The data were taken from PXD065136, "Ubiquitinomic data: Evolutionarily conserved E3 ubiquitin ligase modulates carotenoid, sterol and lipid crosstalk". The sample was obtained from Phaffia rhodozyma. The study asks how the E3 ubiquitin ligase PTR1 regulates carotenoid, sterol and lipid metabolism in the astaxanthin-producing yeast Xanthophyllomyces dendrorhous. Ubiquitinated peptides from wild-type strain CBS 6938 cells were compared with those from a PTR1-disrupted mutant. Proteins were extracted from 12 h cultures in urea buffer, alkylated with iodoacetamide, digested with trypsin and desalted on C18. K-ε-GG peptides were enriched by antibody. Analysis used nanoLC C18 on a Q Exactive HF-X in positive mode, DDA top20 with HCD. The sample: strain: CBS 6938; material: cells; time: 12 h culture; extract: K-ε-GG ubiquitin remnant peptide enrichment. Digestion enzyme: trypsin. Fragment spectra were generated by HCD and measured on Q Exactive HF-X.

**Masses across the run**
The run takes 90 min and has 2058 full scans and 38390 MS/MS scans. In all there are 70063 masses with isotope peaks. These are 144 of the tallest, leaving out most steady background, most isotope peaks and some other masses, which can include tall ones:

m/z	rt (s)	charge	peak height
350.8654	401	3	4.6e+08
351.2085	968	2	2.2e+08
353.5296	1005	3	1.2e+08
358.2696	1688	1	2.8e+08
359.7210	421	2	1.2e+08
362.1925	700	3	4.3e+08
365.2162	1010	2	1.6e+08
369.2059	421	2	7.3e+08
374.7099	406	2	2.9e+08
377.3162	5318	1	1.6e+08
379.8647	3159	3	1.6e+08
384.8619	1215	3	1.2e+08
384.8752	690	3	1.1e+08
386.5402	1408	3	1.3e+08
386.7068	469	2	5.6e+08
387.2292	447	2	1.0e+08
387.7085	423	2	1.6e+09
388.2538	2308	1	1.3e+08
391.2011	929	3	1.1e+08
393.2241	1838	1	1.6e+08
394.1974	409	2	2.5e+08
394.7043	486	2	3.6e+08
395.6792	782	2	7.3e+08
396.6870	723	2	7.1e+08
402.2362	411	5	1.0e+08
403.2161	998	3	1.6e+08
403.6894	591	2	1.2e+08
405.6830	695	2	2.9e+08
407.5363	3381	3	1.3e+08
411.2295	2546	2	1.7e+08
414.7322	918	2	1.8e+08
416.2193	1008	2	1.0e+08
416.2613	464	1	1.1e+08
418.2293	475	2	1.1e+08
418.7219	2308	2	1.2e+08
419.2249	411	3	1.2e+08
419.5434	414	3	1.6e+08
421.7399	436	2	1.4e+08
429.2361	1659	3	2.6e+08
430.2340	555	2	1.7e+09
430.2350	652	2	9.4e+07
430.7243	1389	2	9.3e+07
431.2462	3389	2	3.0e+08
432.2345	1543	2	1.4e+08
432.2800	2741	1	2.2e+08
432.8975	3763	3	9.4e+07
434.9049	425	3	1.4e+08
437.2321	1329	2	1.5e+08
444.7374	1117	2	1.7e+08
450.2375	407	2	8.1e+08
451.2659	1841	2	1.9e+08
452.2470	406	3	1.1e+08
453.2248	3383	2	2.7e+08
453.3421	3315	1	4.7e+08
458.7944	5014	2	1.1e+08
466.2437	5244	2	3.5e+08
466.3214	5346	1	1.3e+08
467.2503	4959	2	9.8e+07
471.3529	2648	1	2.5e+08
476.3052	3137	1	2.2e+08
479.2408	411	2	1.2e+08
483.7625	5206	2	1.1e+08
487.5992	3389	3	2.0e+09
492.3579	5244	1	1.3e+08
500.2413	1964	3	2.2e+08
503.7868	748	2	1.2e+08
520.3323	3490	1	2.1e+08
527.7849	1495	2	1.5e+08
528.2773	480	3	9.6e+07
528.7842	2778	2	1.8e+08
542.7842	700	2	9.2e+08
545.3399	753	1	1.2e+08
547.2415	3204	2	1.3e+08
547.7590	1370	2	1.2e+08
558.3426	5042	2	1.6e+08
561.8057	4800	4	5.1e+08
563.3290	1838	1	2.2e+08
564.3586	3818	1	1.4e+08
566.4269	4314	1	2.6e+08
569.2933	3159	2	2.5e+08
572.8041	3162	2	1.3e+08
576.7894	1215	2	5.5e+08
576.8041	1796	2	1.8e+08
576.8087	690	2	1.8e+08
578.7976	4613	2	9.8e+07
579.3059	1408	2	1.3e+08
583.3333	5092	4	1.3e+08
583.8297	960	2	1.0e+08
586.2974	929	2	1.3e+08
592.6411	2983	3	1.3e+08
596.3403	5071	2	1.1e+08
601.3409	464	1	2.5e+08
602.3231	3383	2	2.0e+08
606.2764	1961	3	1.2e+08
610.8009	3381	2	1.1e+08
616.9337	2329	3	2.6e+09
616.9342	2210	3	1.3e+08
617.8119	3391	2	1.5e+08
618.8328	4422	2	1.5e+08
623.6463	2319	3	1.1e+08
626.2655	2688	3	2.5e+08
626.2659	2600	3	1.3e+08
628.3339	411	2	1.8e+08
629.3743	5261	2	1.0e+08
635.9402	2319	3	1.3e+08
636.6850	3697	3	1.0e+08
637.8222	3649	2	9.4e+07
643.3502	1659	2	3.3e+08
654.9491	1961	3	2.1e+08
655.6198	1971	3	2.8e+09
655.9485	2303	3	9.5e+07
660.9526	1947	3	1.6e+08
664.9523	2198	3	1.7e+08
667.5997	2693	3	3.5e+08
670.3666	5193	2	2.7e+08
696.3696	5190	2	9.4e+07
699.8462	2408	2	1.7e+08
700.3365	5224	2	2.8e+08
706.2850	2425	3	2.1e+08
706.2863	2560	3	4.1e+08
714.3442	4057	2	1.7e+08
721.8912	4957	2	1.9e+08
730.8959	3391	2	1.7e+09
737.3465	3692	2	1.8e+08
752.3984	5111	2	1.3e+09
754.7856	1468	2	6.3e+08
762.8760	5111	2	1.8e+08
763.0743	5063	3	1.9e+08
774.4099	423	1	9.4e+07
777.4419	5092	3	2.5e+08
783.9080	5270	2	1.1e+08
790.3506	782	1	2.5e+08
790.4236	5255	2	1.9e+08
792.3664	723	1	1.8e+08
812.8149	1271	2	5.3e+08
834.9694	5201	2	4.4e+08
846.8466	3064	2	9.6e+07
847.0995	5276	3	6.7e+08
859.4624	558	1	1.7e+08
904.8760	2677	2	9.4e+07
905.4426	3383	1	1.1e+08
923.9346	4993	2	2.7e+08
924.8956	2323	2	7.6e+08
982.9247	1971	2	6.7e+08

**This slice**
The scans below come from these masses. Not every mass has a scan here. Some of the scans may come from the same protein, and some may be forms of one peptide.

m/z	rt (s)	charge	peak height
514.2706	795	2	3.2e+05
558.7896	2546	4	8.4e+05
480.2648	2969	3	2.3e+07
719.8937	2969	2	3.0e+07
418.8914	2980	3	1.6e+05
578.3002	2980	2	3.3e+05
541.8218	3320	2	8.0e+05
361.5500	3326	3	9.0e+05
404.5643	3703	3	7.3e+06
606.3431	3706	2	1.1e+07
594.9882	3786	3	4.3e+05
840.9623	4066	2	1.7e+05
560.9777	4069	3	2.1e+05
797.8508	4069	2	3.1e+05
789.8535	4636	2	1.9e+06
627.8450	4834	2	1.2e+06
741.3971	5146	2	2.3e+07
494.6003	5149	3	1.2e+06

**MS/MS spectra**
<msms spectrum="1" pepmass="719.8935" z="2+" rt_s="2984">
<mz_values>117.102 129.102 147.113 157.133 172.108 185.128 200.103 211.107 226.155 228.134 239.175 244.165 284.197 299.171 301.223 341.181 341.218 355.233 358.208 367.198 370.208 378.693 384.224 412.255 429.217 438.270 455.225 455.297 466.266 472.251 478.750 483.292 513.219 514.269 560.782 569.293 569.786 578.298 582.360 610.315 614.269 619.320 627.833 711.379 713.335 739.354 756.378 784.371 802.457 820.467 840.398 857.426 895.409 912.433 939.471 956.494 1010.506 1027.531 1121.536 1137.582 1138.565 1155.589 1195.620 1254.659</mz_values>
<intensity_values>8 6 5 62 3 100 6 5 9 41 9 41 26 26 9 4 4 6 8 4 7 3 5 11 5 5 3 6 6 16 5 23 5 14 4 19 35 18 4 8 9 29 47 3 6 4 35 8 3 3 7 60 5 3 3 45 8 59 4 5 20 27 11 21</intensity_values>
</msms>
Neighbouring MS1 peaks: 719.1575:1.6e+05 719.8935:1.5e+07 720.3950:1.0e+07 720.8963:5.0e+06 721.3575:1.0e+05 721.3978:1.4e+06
Leading candidate: AIVQAVTHFNNPK
Certainty: 99%
Other possibilities: none found
Identified fragments: 129.102 y1-H2O; 147.113 y1; 157.133 a2; 172.108 internal-QA-CO; 185.128 b2; 200.103 internal-QA; 226.155 y2-H2O; 228.134 internal-VQ; 244.165 y2; 284.197 b3; 299.171 internal-VQA; 341.181 y3-NH3; 341.218 internal-IVQ; 358.208 y3; 378.693 y6 2+; 412.255 b4; 429.217 y7 2+; 455.225 y4-NH3; 455.297 a5; 466.266 b5-NH3; 472.251 y4; 478.750 y8 2+; 483.292 b5; 513.219 internal-HFNN; 514.269 y9 2+; 569.293 y10-H2O 2+; 569.786 y10-NH3 2+; 578.298 y10 2+; 582.360 b6; 619.320 y5; 627.833 y11 2+; 711.379 precursor-NH3 2+; 739.354 y6-NH3; 756.378 y6; 802.457 b8-H2O; 820.467 b8; 840.398 y7-NH3; 857.426 y7; 939.471 y8-NH3; 956.494 y8; 1010.506 y9-NH3; 1027.531 y9; 1137.582 y10-H2O; 1138.565 y10-NH3; 1155.589 y10; 1195.620 b11; 1254.659 y11

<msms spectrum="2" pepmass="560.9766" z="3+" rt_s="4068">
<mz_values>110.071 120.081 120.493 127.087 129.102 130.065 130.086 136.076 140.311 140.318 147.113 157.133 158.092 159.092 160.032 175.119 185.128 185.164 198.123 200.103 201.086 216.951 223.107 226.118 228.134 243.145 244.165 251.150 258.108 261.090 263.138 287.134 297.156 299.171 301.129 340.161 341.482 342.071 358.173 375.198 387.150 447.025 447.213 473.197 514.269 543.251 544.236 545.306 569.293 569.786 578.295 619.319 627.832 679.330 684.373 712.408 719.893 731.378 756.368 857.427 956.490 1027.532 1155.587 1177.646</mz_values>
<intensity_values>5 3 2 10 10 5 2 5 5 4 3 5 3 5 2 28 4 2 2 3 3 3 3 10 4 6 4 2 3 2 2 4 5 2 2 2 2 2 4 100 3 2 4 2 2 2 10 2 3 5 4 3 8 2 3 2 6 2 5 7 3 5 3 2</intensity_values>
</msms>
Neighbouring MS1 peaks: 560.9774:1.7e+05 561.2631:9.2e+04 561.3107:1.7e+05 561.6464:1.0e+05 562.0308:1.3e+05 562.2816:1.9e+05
Compared with scan 1, this peptide measures about 242.14 Da heavier. Shared peaks include that scan's y5, y7, y8, y9, y9 2+, y10, y10 2+ and y11 2+.
Leading candidate: K(gg)AIVQAVTHFNNPK
Certainty: 99%
Other possibilities: none found
Identified fragments: 110.071 Imm-H; 120.081 Imm-F; 129.102 y1-H2O; 130.086 y1-NH3; 147.113 y1; 244.165 y2; 297.156 b2-NH3; 299.171 internal-VQA; 514.269 y9 2+; 569.293 y10-H2O 2+; 569.786 y10-NH3 2+; 578.295 y10 2+; 619.319 y5; 627.832 y11 2+; 684.373 y12 2+; 719.893 y13 2+; 857.427 y7; 956.490 y8; 1027.532 y9; 1155.587 y10

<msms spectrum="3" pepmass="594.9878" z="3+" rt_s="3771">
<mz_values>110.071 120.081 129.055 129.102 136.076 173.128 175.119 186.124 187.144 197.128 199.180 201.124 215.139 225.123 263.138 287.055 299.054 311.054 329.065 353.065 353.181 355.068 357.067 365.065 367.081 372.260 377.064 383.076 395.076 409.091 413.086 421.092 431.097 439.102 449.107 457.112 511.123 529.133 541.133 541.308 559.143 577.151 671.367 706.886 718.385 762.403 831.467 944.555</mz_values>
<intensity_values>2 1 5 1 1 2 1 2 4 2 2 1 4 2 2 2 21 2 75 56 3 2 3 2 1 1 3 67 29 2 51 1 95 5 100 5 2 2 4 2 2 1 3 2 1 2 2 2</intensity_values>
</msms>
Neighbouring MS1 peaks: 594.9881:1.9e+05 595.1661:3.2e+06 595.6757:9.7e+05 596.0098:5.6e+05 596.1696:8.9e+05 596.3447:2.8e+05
Leading candidate: ELQAPYHLLK(gg)ETAR
Certainty: 90%
Other possibilities: none found
Identified fragments: 110.071 Imm-H; 136.076 Imm-Y; 175.119 y1; 215.139 a2; 225.123 b2-H2O; 353.181 b3-H2O; 541.308 y8 2+; 671.367 y10 2+; 706.886 y11 2+; 718.385 y5; 762.403 y12-NH3 2+; 831.467 y6; 944.555 y7

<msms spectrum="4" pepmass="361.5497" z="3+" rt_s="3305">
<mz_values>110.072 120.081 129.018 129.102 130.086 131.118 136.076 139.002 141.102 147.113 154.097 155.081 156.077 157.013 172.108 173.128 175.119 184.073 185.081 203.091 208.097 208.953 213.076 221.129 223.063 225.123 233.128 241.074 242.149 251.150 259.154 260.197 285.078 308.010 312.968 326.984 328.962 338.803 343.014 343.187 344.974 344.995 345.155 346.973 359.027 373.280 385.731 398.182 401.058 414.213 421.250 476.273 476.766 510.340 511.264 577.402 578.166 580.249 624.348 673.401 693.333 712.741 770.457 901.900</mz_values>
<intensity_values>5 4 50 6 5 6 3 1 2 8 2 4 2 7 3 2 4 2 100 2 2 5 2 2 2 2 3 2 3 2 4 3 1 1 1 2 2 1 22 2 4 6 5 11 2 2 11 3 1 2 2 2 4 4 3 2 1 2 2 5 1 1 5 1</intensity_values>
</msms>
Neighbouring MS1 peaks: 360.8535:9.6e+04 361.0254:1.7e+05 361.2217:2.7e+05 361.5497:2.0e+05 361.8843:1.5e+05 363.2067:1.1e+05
Leading candidate: LQAPYHLLK
Certainty: 99%
Other possibilities: none found
Identified fragments: 110.072 Imm-H; 129.102 y1-H2O; 130.086 y1-NH3; 136.076 Imm-Y; 147.113 y1; 225.123 b2-NH3; 242.149 b2; 260.197 y2; 373.280 y3; 385.731 y6 2+; 421.250 y7 2+; 476.766 y8-NH3 2+; 510.340 y4; 673.401 y5; 693.333 b6-NH3; 770.457 y6

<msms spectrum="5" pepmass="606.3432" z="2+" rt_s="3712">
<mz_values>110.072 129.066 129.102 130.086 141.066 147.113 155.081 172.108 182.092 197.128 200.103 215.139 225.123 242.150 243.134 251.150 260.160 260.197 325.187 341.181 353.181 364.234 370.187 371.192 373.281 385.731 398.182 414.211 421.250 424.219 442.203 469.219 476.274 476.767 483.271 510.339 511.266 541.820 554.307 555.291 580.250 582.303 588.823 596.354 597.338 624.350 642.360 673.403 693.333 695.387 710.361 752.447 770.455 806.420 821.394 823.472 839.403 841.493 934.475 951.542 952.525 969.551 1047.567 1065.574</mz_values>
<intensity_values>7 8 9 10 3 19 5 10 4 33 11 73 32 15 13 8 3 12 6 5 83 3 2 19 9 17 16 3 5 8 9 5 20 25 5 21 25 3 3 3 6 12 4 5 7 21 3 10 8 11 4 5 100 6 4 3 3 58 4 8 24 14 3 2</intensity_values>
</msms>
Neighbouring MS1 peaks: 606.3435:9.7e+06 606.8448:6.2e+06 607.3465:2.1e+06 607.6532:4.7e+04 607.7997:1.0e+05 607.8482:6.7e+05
Against scan 4, the neutral mass is about 129.04 Da heavier. Recurring here: that scan's y1, y2, y3, y4, y5, y6, y6 2+ and y7 2+. Moved by the same mass: scan 4's b2 to 371.192 (b3 here).
Leading candidate: ELQAPYHLLK
Certainty: 99%
Other possibilities: none found
Identified fragments: 110.072 Imm-H; 129.102 y1-H2O; 130.086 y1-NH3; 147.113 y1; 172.108 internal-QA-CO; 200.103 internal-QA; 215.139 a2; 225.123 b2-H2O; 242.150 internal-LQ; 243.134 b2; 251.150 internal-HL; 260.197 y2; 353.181 b3-H2O; 364.234 internal-HLL; 371.192 b3; 373.281 y3; 385.731 y6 2+; 398.182 internal-PYH; 414.211 internal-YHL; 421.250 y7 2+; 424.219 b4-H2O; 469.219 internal-APYH; 476.767 y8-NH3 2+; 510.339 y4; 511.266 internal-PYHL; 541.820 y9 2+; 597.338 precursor-H2O 2+; 624.350 internal-PYHLL; 673.403 y5; 770.455 y6; 821.394 b7-H2O; 839.403 b7; 841.493 y7; 934.475 b8-H2O; 952.525 y8-NH3; 969.551 y8; 1047.567 b9-H2O; 1065.574 b9

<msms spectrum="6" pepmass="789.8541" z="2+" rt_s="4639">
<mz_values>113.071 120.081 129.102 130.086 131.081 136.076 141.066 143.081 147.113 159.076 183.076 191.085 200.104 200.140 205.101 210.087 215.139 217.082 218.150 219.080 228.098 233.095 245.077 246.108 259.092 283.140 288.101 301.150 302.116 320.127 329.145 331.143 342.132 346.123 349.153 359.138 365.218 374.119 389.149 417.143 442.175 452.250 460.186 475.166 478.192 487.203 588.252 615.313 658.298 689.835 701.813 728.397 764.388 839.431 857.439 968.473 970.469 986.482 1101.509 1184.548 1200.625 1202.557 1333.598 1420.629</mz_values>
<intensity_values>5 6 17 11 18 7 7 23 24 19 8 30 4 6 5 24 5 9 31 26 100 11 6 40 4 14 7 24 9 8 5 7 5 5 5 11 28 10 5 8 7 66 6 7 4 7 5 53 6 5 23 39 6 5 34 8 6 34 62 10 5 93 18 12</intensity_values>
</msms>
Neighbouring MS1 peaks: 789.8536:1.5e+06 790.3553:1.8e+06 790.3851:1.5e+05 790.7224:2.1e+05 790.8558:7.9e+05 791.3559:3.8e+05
Leading candidate: ASSMTDEELYSFAK
Certainty: 99%
Other possibilities: none found
Identified fragments: 120.081 Imm-F; 129.102 y1-H2O; 130.086 y1-NH3; 131.081 a2; 136.076 Imm-Y; 141.066 b2-H2O; 147.113 y1; 159.076 b2; 191.085 internal-SM-CO; 200.140 y2-H2O; 205.101 internal-MT-CO; 217.082 internal-TD; 218.150 y2; 219.080 internal-SM; 228.098 b3-H2O; 233.095 internal-MT; 245.077 internal-DE; 246.108 b3; 259.092 internal-EE; 302.116 internal-SMT-H2O; 320.127 internal-SMT; 346.123 internal-TDE; 359.138 b4-H2O; 365.218 y3; 374.119 internal-DEE; 452.250 y4; 460.186 b5-H2O; 475.166 internal-TDEE; 478.192 b5; 487.203 internal-DEEL; 615.313 y5; 658.298 y11-H2O 2+; 701.813 y12-H2O 2+; 728.397 y6; 839.431 y7-H2O; 857.439 y7; 968.473 y8-H2O; 986.482 y8; 1101.509 y9; 1184.548 y10-H2O; 1202.557 y10; 1333.598 y11; 1420.629 y12

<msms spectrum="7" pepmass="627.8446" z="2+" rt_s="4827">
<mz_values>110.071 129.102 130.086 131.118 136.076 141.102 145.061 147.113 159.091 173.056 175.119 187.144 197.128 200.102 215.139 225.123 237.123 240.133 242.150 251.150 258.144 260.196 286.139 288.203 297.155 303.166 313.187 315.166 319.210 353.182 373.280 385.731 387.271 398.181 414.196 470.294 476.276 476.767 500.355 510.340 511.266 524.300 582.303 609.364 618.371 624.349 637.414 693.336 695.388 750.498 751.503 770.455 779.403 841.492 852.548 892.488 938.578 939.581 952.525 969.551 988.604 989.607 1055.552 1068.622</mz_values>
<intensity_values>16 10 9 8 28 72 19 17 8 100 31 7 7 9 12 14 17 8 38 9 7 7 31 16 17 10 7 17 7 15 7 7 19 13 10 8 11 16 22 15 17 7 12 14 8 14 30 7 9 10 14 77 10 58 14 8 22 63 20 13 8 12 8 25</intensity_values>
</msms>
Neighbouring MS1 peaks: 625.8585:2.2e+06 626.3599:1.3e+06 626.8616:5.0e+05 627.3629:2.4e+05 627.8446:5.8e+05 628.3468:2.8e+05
Relative to scan 5, this peptide measures about 43.00 Da heavier. The peaks in common include that scan's y1, y2, y3, y4, y6, y6 2+, y7 and y8. Shifted by that mass: scan 5's b2 to 286.139, b3 to 414.196.
Leading candidate: (carb)-ELQAPYHLLK
Certainty: 90%
Other possibilities: none found
Identified fragments: 110.071 Imm-H; 129.102 y1-H2O; 130.086 y1-NH3; 136.076 Imm-Y; 145.061 a1; 147.113 y1; 173.056 b1; 258.144 a2; 260.196 y2; 286.139 b2; 297.155 internal-QAP; 313.187 internal-LQA; 373.280 y3; 385.731 y6 2+; 398.181 internal-PYH; 414.196 b3; 476.767 y8-NH3 2+; 510.340 y4; 511.266 internal-PYHL; 624.349 internal-PYHLL; 770.455 y6; 841.492 y7; 952.525 y8-NH3; 969.551 y8

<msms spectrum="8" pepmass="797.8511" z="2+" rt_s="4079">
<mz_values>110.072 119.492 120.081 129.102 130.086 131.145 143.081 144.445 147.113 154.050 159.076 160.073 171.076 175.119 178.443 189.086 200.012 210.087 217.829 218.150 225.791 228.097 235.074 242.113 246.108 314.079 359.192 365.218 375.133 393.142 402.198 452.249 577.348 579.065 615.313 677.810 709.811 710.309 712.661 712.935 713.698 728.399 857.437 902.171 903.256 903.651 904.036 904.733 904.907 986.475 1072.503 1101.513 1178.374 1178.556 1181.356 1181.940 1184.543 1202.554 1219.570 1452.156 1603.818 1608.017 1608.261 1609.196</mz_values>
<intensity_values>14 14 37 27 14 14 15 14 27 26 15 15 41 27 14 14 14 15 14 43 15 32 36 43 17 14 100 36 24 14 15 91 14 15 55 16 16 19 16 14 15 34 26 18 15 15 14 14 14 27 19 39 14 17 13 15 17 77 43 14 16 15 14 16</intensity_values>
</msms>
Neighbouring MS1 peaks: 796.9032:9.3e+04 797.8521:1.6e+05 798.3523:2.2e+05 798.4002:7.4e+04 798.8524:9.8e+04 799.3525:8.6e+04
Against scan 6, the neutral mass is about 15.99 Da heavier. Recurring here: scan 6's y3, y4, y5, y6, y7, y8, y9 and y10.
Leading candidate: ASSM(ox)TDEELYSFAK
Certainty: 99%
Other possibilities: none found
Identified fragments: 120.081 Imm-F; 129.102 y1-H2O; 130.086 y1-NH3; 147.113 y1; 159.076 b2; 218.150 y2; 228.097 b3-H2O; 235.074 internal-SM(ox); 246.108 b3; 365.218 y3; 375.133 b4-H2O; 393.142 b4; 452.249 y4; 615.313 y5; 709.811 y12-H2O 2+; 710.309 y12-H2O 2+ isotope; 728.399 y6; 857.437 y7; 986.475 y8; 1101.513 y9; 1184.543 y10-H2O; 1202.554 y10

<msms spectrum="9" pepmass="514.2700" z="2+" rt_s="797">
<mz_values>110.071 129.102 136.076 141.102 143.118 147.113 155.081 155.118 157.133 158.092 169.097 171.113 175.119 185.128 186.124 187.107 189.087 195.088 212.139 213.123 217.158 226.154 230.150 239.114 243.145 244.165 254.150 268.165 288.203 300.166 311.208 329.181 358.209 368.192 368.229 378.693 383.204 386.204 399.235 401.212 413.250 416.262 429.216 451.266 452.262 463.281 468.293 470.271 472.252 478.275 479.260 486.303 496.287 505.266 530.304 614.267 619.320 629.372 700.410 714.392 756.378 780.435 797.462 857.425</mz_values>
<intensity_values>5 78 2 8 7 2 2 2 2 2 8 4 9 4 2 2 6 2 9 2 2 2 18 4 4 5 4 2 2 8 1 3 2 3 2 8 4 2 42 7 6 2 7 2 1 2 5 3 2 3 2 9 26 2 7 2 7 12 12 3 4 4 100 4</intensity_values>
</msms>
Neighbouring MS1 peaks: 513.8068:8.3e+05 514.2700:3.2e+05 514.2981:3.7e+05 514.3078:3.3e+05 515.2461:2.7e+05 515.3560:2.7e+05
Relative to scan 1, this peptide measures about 411.25 Da lighter. Recurring here: scan 1's y2, y3, y4, y5, y6, y6 2+, y7 and y7 2+. Moved by the same mass: scan 1's b6 to 171.113 (b2 here).
Leading candidate: AVTHFNNPK
Certainty: 90%
Other possibilities: none found
Identified fragments: 110.071 Imm-H; 129.102 y1-H2O; 143.118 a2; 147.113 y1; 171.113 b2; 226.154 y2-H2O; 244.165 y2; 254.150 b3-H2O; 358.209 y3; 378.693 y6 2+; 429.216 y7 2+; 472.252 y4; 505.266 precursor-H2O 2+; 619.320 y5; 756.378 y6; 857.425 y7

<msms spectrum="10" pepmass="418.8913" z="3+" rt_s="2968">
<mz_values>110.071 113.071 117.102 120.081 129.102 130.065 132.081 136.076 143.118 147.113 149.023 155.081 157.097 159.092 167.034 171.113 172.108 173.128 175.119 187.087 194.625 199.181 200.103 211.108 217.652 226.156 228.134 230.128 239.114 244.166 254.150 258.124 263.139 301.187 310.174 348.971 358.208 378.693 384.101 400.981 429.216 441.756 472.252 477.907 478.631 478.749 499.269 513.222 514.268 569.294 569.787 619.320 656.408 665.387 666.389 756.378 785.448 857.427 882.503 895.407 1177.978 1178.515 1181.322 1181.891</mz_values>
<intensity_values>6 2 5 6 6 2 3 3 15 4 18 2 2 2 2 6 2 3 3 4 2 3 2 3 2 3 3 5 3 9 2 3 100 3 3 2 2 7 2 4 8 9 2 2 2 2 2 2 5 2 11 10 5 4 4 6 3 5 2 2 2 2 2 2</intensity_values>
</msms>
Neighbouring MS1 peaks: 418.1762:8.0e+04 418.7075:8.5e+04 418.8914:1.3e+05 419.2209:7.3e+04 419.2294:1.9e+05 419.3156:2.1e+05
Compared with scan 1, this peptide measures about 184.12 Da lighter. Shared peaks include scan 1's y4, y5, y6, y6 2+, y7, y7 2+, y8 2+ and y9 2+. Moved by the same mass: scan 1's b4 to 228.134 (b2 here).
Leading candidate: VQAVTHFNNPK
Certainty: 99%
Other possibilities: none found
Identified fragments: 110.071 Imm-H; 120.081 Imm-F; 129.102 y1-H2O; 147.113 y1; 211.108 b2-NH3; 226.156 y2-H2O; 228.134 b2; 244.166 y2; 358.208 y3; 378.693 y6 2+; 429.216 y7 2+; 472.252 y4; 478.749 y8 2+; 513.222 internal-HFNN; 514.268 y9 2+; 569.294 y10-H2O 2+; 569.787 y10-NH3 2+; 619.320 y5; 756.378 y6; 857.427 y7

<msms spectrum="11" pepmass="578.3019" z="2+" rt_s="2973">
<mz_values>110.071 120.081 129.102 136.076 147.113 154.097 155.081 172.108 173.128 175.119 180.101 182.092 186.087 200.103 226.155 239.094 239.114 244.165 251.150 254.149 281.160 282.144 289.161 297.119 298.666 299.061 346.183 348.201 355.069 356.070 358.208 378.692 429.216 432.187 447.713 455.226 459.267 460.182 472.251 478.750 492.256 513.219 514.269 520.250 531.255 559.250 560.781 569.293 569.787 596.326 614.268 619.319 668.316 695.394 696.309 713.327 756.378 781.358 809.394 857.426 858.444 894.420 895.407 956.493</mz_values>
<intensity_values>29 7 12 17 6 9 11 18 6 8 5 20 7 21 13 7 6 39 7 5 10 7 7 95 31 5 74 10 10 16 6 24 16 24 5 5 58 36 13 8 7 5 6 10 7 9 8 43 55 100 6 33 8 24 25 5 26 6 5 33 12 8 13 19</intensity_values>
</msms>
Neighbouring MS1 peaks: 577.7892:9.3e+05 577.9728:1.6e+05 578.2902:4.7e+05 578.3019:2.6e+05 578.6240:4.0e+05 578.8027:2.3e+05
Against scan 10, the neutral mass is about 99.06 Da lighter. The two peak together, so the shorter may have broken off the longer in the ion source. The peaks in common include scan 10's y4, y5, y6, y6 2+, y7, y7 2+, y8 2+ and y9 2+.
Leading candidate: QAVTHFNNPK
Certainty: 99%
Other possibilities: none found
Identified fragments: 110.071 Imm-H; 120.081 Imm-F; 129.102 y1-H2O; 147.113 y1; 172.108 a2; 182.092 b2-H2O; 200.103 b2; 226.155 y2-H2O; 239.114 internal-TH; 244.165 y2; 281.160 b3-H2O; 282.144 b3-NH3; 358.208 y3; 378.692 y6 2+; 429.216 y7 2+; 447.713 b8-H2O 2+; 455.226 y4-NH3; 472.251 y4; 478.750 y8 2+; 513.219 internal-HFNN; 514.269 y9 2+; 520.250 b5-NH3; 569.293 precursor-H2O 2+; 569.787 precursor-NH3 2+; 619.319 y5; 756.378 y6; 781.358 b7-NH3; 857.426 y7; 894.420 b8-H2O; 895.407 b8-NH3; 956.493 y8

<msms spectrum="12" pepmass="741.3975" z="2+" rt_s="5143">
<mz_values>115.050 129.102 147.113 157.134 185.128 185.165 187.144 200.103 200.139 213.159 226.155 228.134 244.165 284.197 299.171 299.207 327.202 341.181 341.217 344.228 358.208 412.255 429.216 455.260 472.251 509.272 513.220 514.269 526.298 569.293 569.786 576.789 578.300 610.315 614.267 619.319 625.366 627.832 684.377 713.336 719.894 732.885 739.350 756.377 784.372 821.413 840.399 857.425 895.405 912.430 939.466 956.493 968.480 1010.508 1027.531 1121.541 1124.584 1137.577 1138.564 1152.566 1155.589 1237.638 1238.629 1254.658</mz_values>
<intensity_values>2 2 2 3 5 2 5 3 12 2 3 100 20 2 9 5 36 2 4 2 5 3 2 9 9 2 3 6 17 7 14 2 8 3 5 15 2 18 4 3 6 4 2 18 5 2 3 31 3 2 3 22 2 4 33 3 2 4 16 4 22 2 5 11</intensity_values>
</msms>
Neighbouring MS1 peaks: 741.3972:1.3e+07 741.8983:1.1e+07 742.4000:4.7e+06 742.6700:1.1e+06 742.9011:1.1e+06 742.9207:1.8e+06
Compared with scan 1, this peptide measures about 43.01 Da heavier. Recurring here: that scan's y7 2+, y8, y9, y9 2+, y10, y10 2+, y11 and y11 2+. Moved by the same mass: scan 1's b2 to 228.134, b3 to 327.202, b4 to 455.260, b5 to 526.298, b6 to 625.366.
Leading candidate: (carb)-AIVQAVTHFNNPK
Certainty: 90%
Other possibilities: none found
Identified fragments: 115.050 b1; 129.102 y1-H2O; 147.113 y1; 185.165 internal-IV-CO; 200.103 internal-QA; 200.139 a2; 213.159 internal-IV; 226.155 y2-H2O; 228.134 b2; 244.165 y2; 299.171 internal-VQA; 299.207 a3; 327.202 b3; 341.181 y3-NH3; 341.217 internal-IVQ; 358.208 y3; 412.255 internal-IVQA; 429.216 y7 2+; 455.260 b4; 472.251 y4; 509.272 b5-NH3; 513.220 internal-HFNN; 514.269 y9 2+; 526.298 b5; 569.293 y10-H2O 2+; 569.786 y10-NH3 2+; 578.300 y10 2+; 619.319 y5; 625.366 b6; 627.832 y11 2+; 684.377 y12 2+; 732.885 precursor-NH3 2+; 739.350 y6-NH3; 756.377 y6; 840.399 y7-NH3; 857.425 y7; 939.466 y8-NH3; 956.493 y8; 1010.508 y9-NH3; 1027.531 y9; 1124.584 b10; 1137.577 y10-H2O; 1138.564 y10-NH3; 1155.589 y10; 1237.638 y11-NH3; 1238.629 b11; 1254.658 y11

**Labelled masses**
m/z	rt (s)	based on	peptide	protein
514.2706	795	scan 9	AVTHFNNPK	pyridoxal 5'-phosphate synthase (glutamine hydrolyzing) (A0A0F7SIU1)
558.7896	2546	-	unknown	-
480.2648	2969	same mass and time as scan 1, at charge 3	AIVQAVTHFNNPK	pyridoxal 5'-phosphate synthase (glutamine hydrolyzing) (A0A0F7SIU1)
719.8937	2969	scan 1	AIVQAVTHFNNPK	pyridoxal 5'-phosphate synthase (glutamine hydrolyzing) (A0A0F7SIU1)
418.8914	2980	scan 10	VQAVTHFNNPK	pyridoxal 5'-phosphate synthase (glutamine hydrolyzing) (A0A0F7SIU1)
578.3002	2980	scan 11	QAVTHFNNPK	pyridoxal 5'-phosphate synthase (glutamine hydrolyzing) (A0A0F7SIU1)
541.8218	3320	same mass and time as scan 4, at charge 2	LQAPYHLLK	pyridoxal 5'-phosphate synthase (glutamine hydrolyzing) (A0A0F7SIU1)
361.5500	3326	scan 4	LQAPYHLLK	pyridoxal 5'-phosphate synthase (glutamine hydrolyzing) (A0A0F7SIU1)
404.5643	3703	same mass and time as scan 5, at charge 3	ELQAPYHLLK	pyridoxal 5'-phosphate synthase (glutamine hydrolyzing) (A0A0F7SIU1)
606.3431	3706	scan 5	ELQAPYHLLK	pyridoxal 5'-phosphate synthase (glutamine hydrolyzing) (A0A0F7SIU1)
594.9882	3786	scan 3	ELQAPYHLLK(gg)ETAR	pyridoxal 5'-phosphate synthase (glutamine hydrolyzing) (A0A0F7SIU1)
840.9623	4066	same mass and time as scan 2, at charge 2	K(gg)AIVQAVTHFNNPK	pyridoxal 5'-phosphate synthase (glutamine hydrolyzing) (A0A0F7SIU1)
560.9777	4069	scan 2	K(gg)AIVQAVTHFNNPK	pyridoxal 5'-phosphate synthase (glutamine hydrolyzing) (A0A0F7SIU1)
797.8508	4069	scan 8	ASSM(ox)TDEELYSFAK	pyridoxal 5'-phosphate synthase (glutamine hydrolyzing) (A0A0F7SIU1)
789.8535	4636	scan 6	ASSMTDEELYSFAK	pyridoxal 5'-phosphate synthase (glutamine hydrolyzing) (A0A0F7SIU1)
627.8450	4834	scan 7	(carb)-ELQAPYHLLK	pyridoxal 5'-phosphate synthase (glutamine hydrolyzing) (A0A0F7SIU1)
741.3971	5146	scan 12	(carb)-AIVQAVTHFNNPK	pyridoxal 5'-phosphate synthase (glutamine hydrolyzing) (A0A0F7SIU1)
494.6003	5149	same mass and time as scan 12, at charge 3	(carb)-AIVQAVTHFNNPK	pyridoxal 5'-phosphate synthase (glutamine hydrolyzing) (A0A0F7SIU1)

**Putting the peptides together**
- Scans 1, 2, 3, 4, 5, 6, 7, 8, 9, 10, 11 and 12: 9 peptides of pyridoxal 5'-phosphate synthase (glutamine hydrolyzing) (A0A0F7SIU1, Phaffia rhodozyma). These scans cover residues 205-232 and 280-293 of its 325 residues.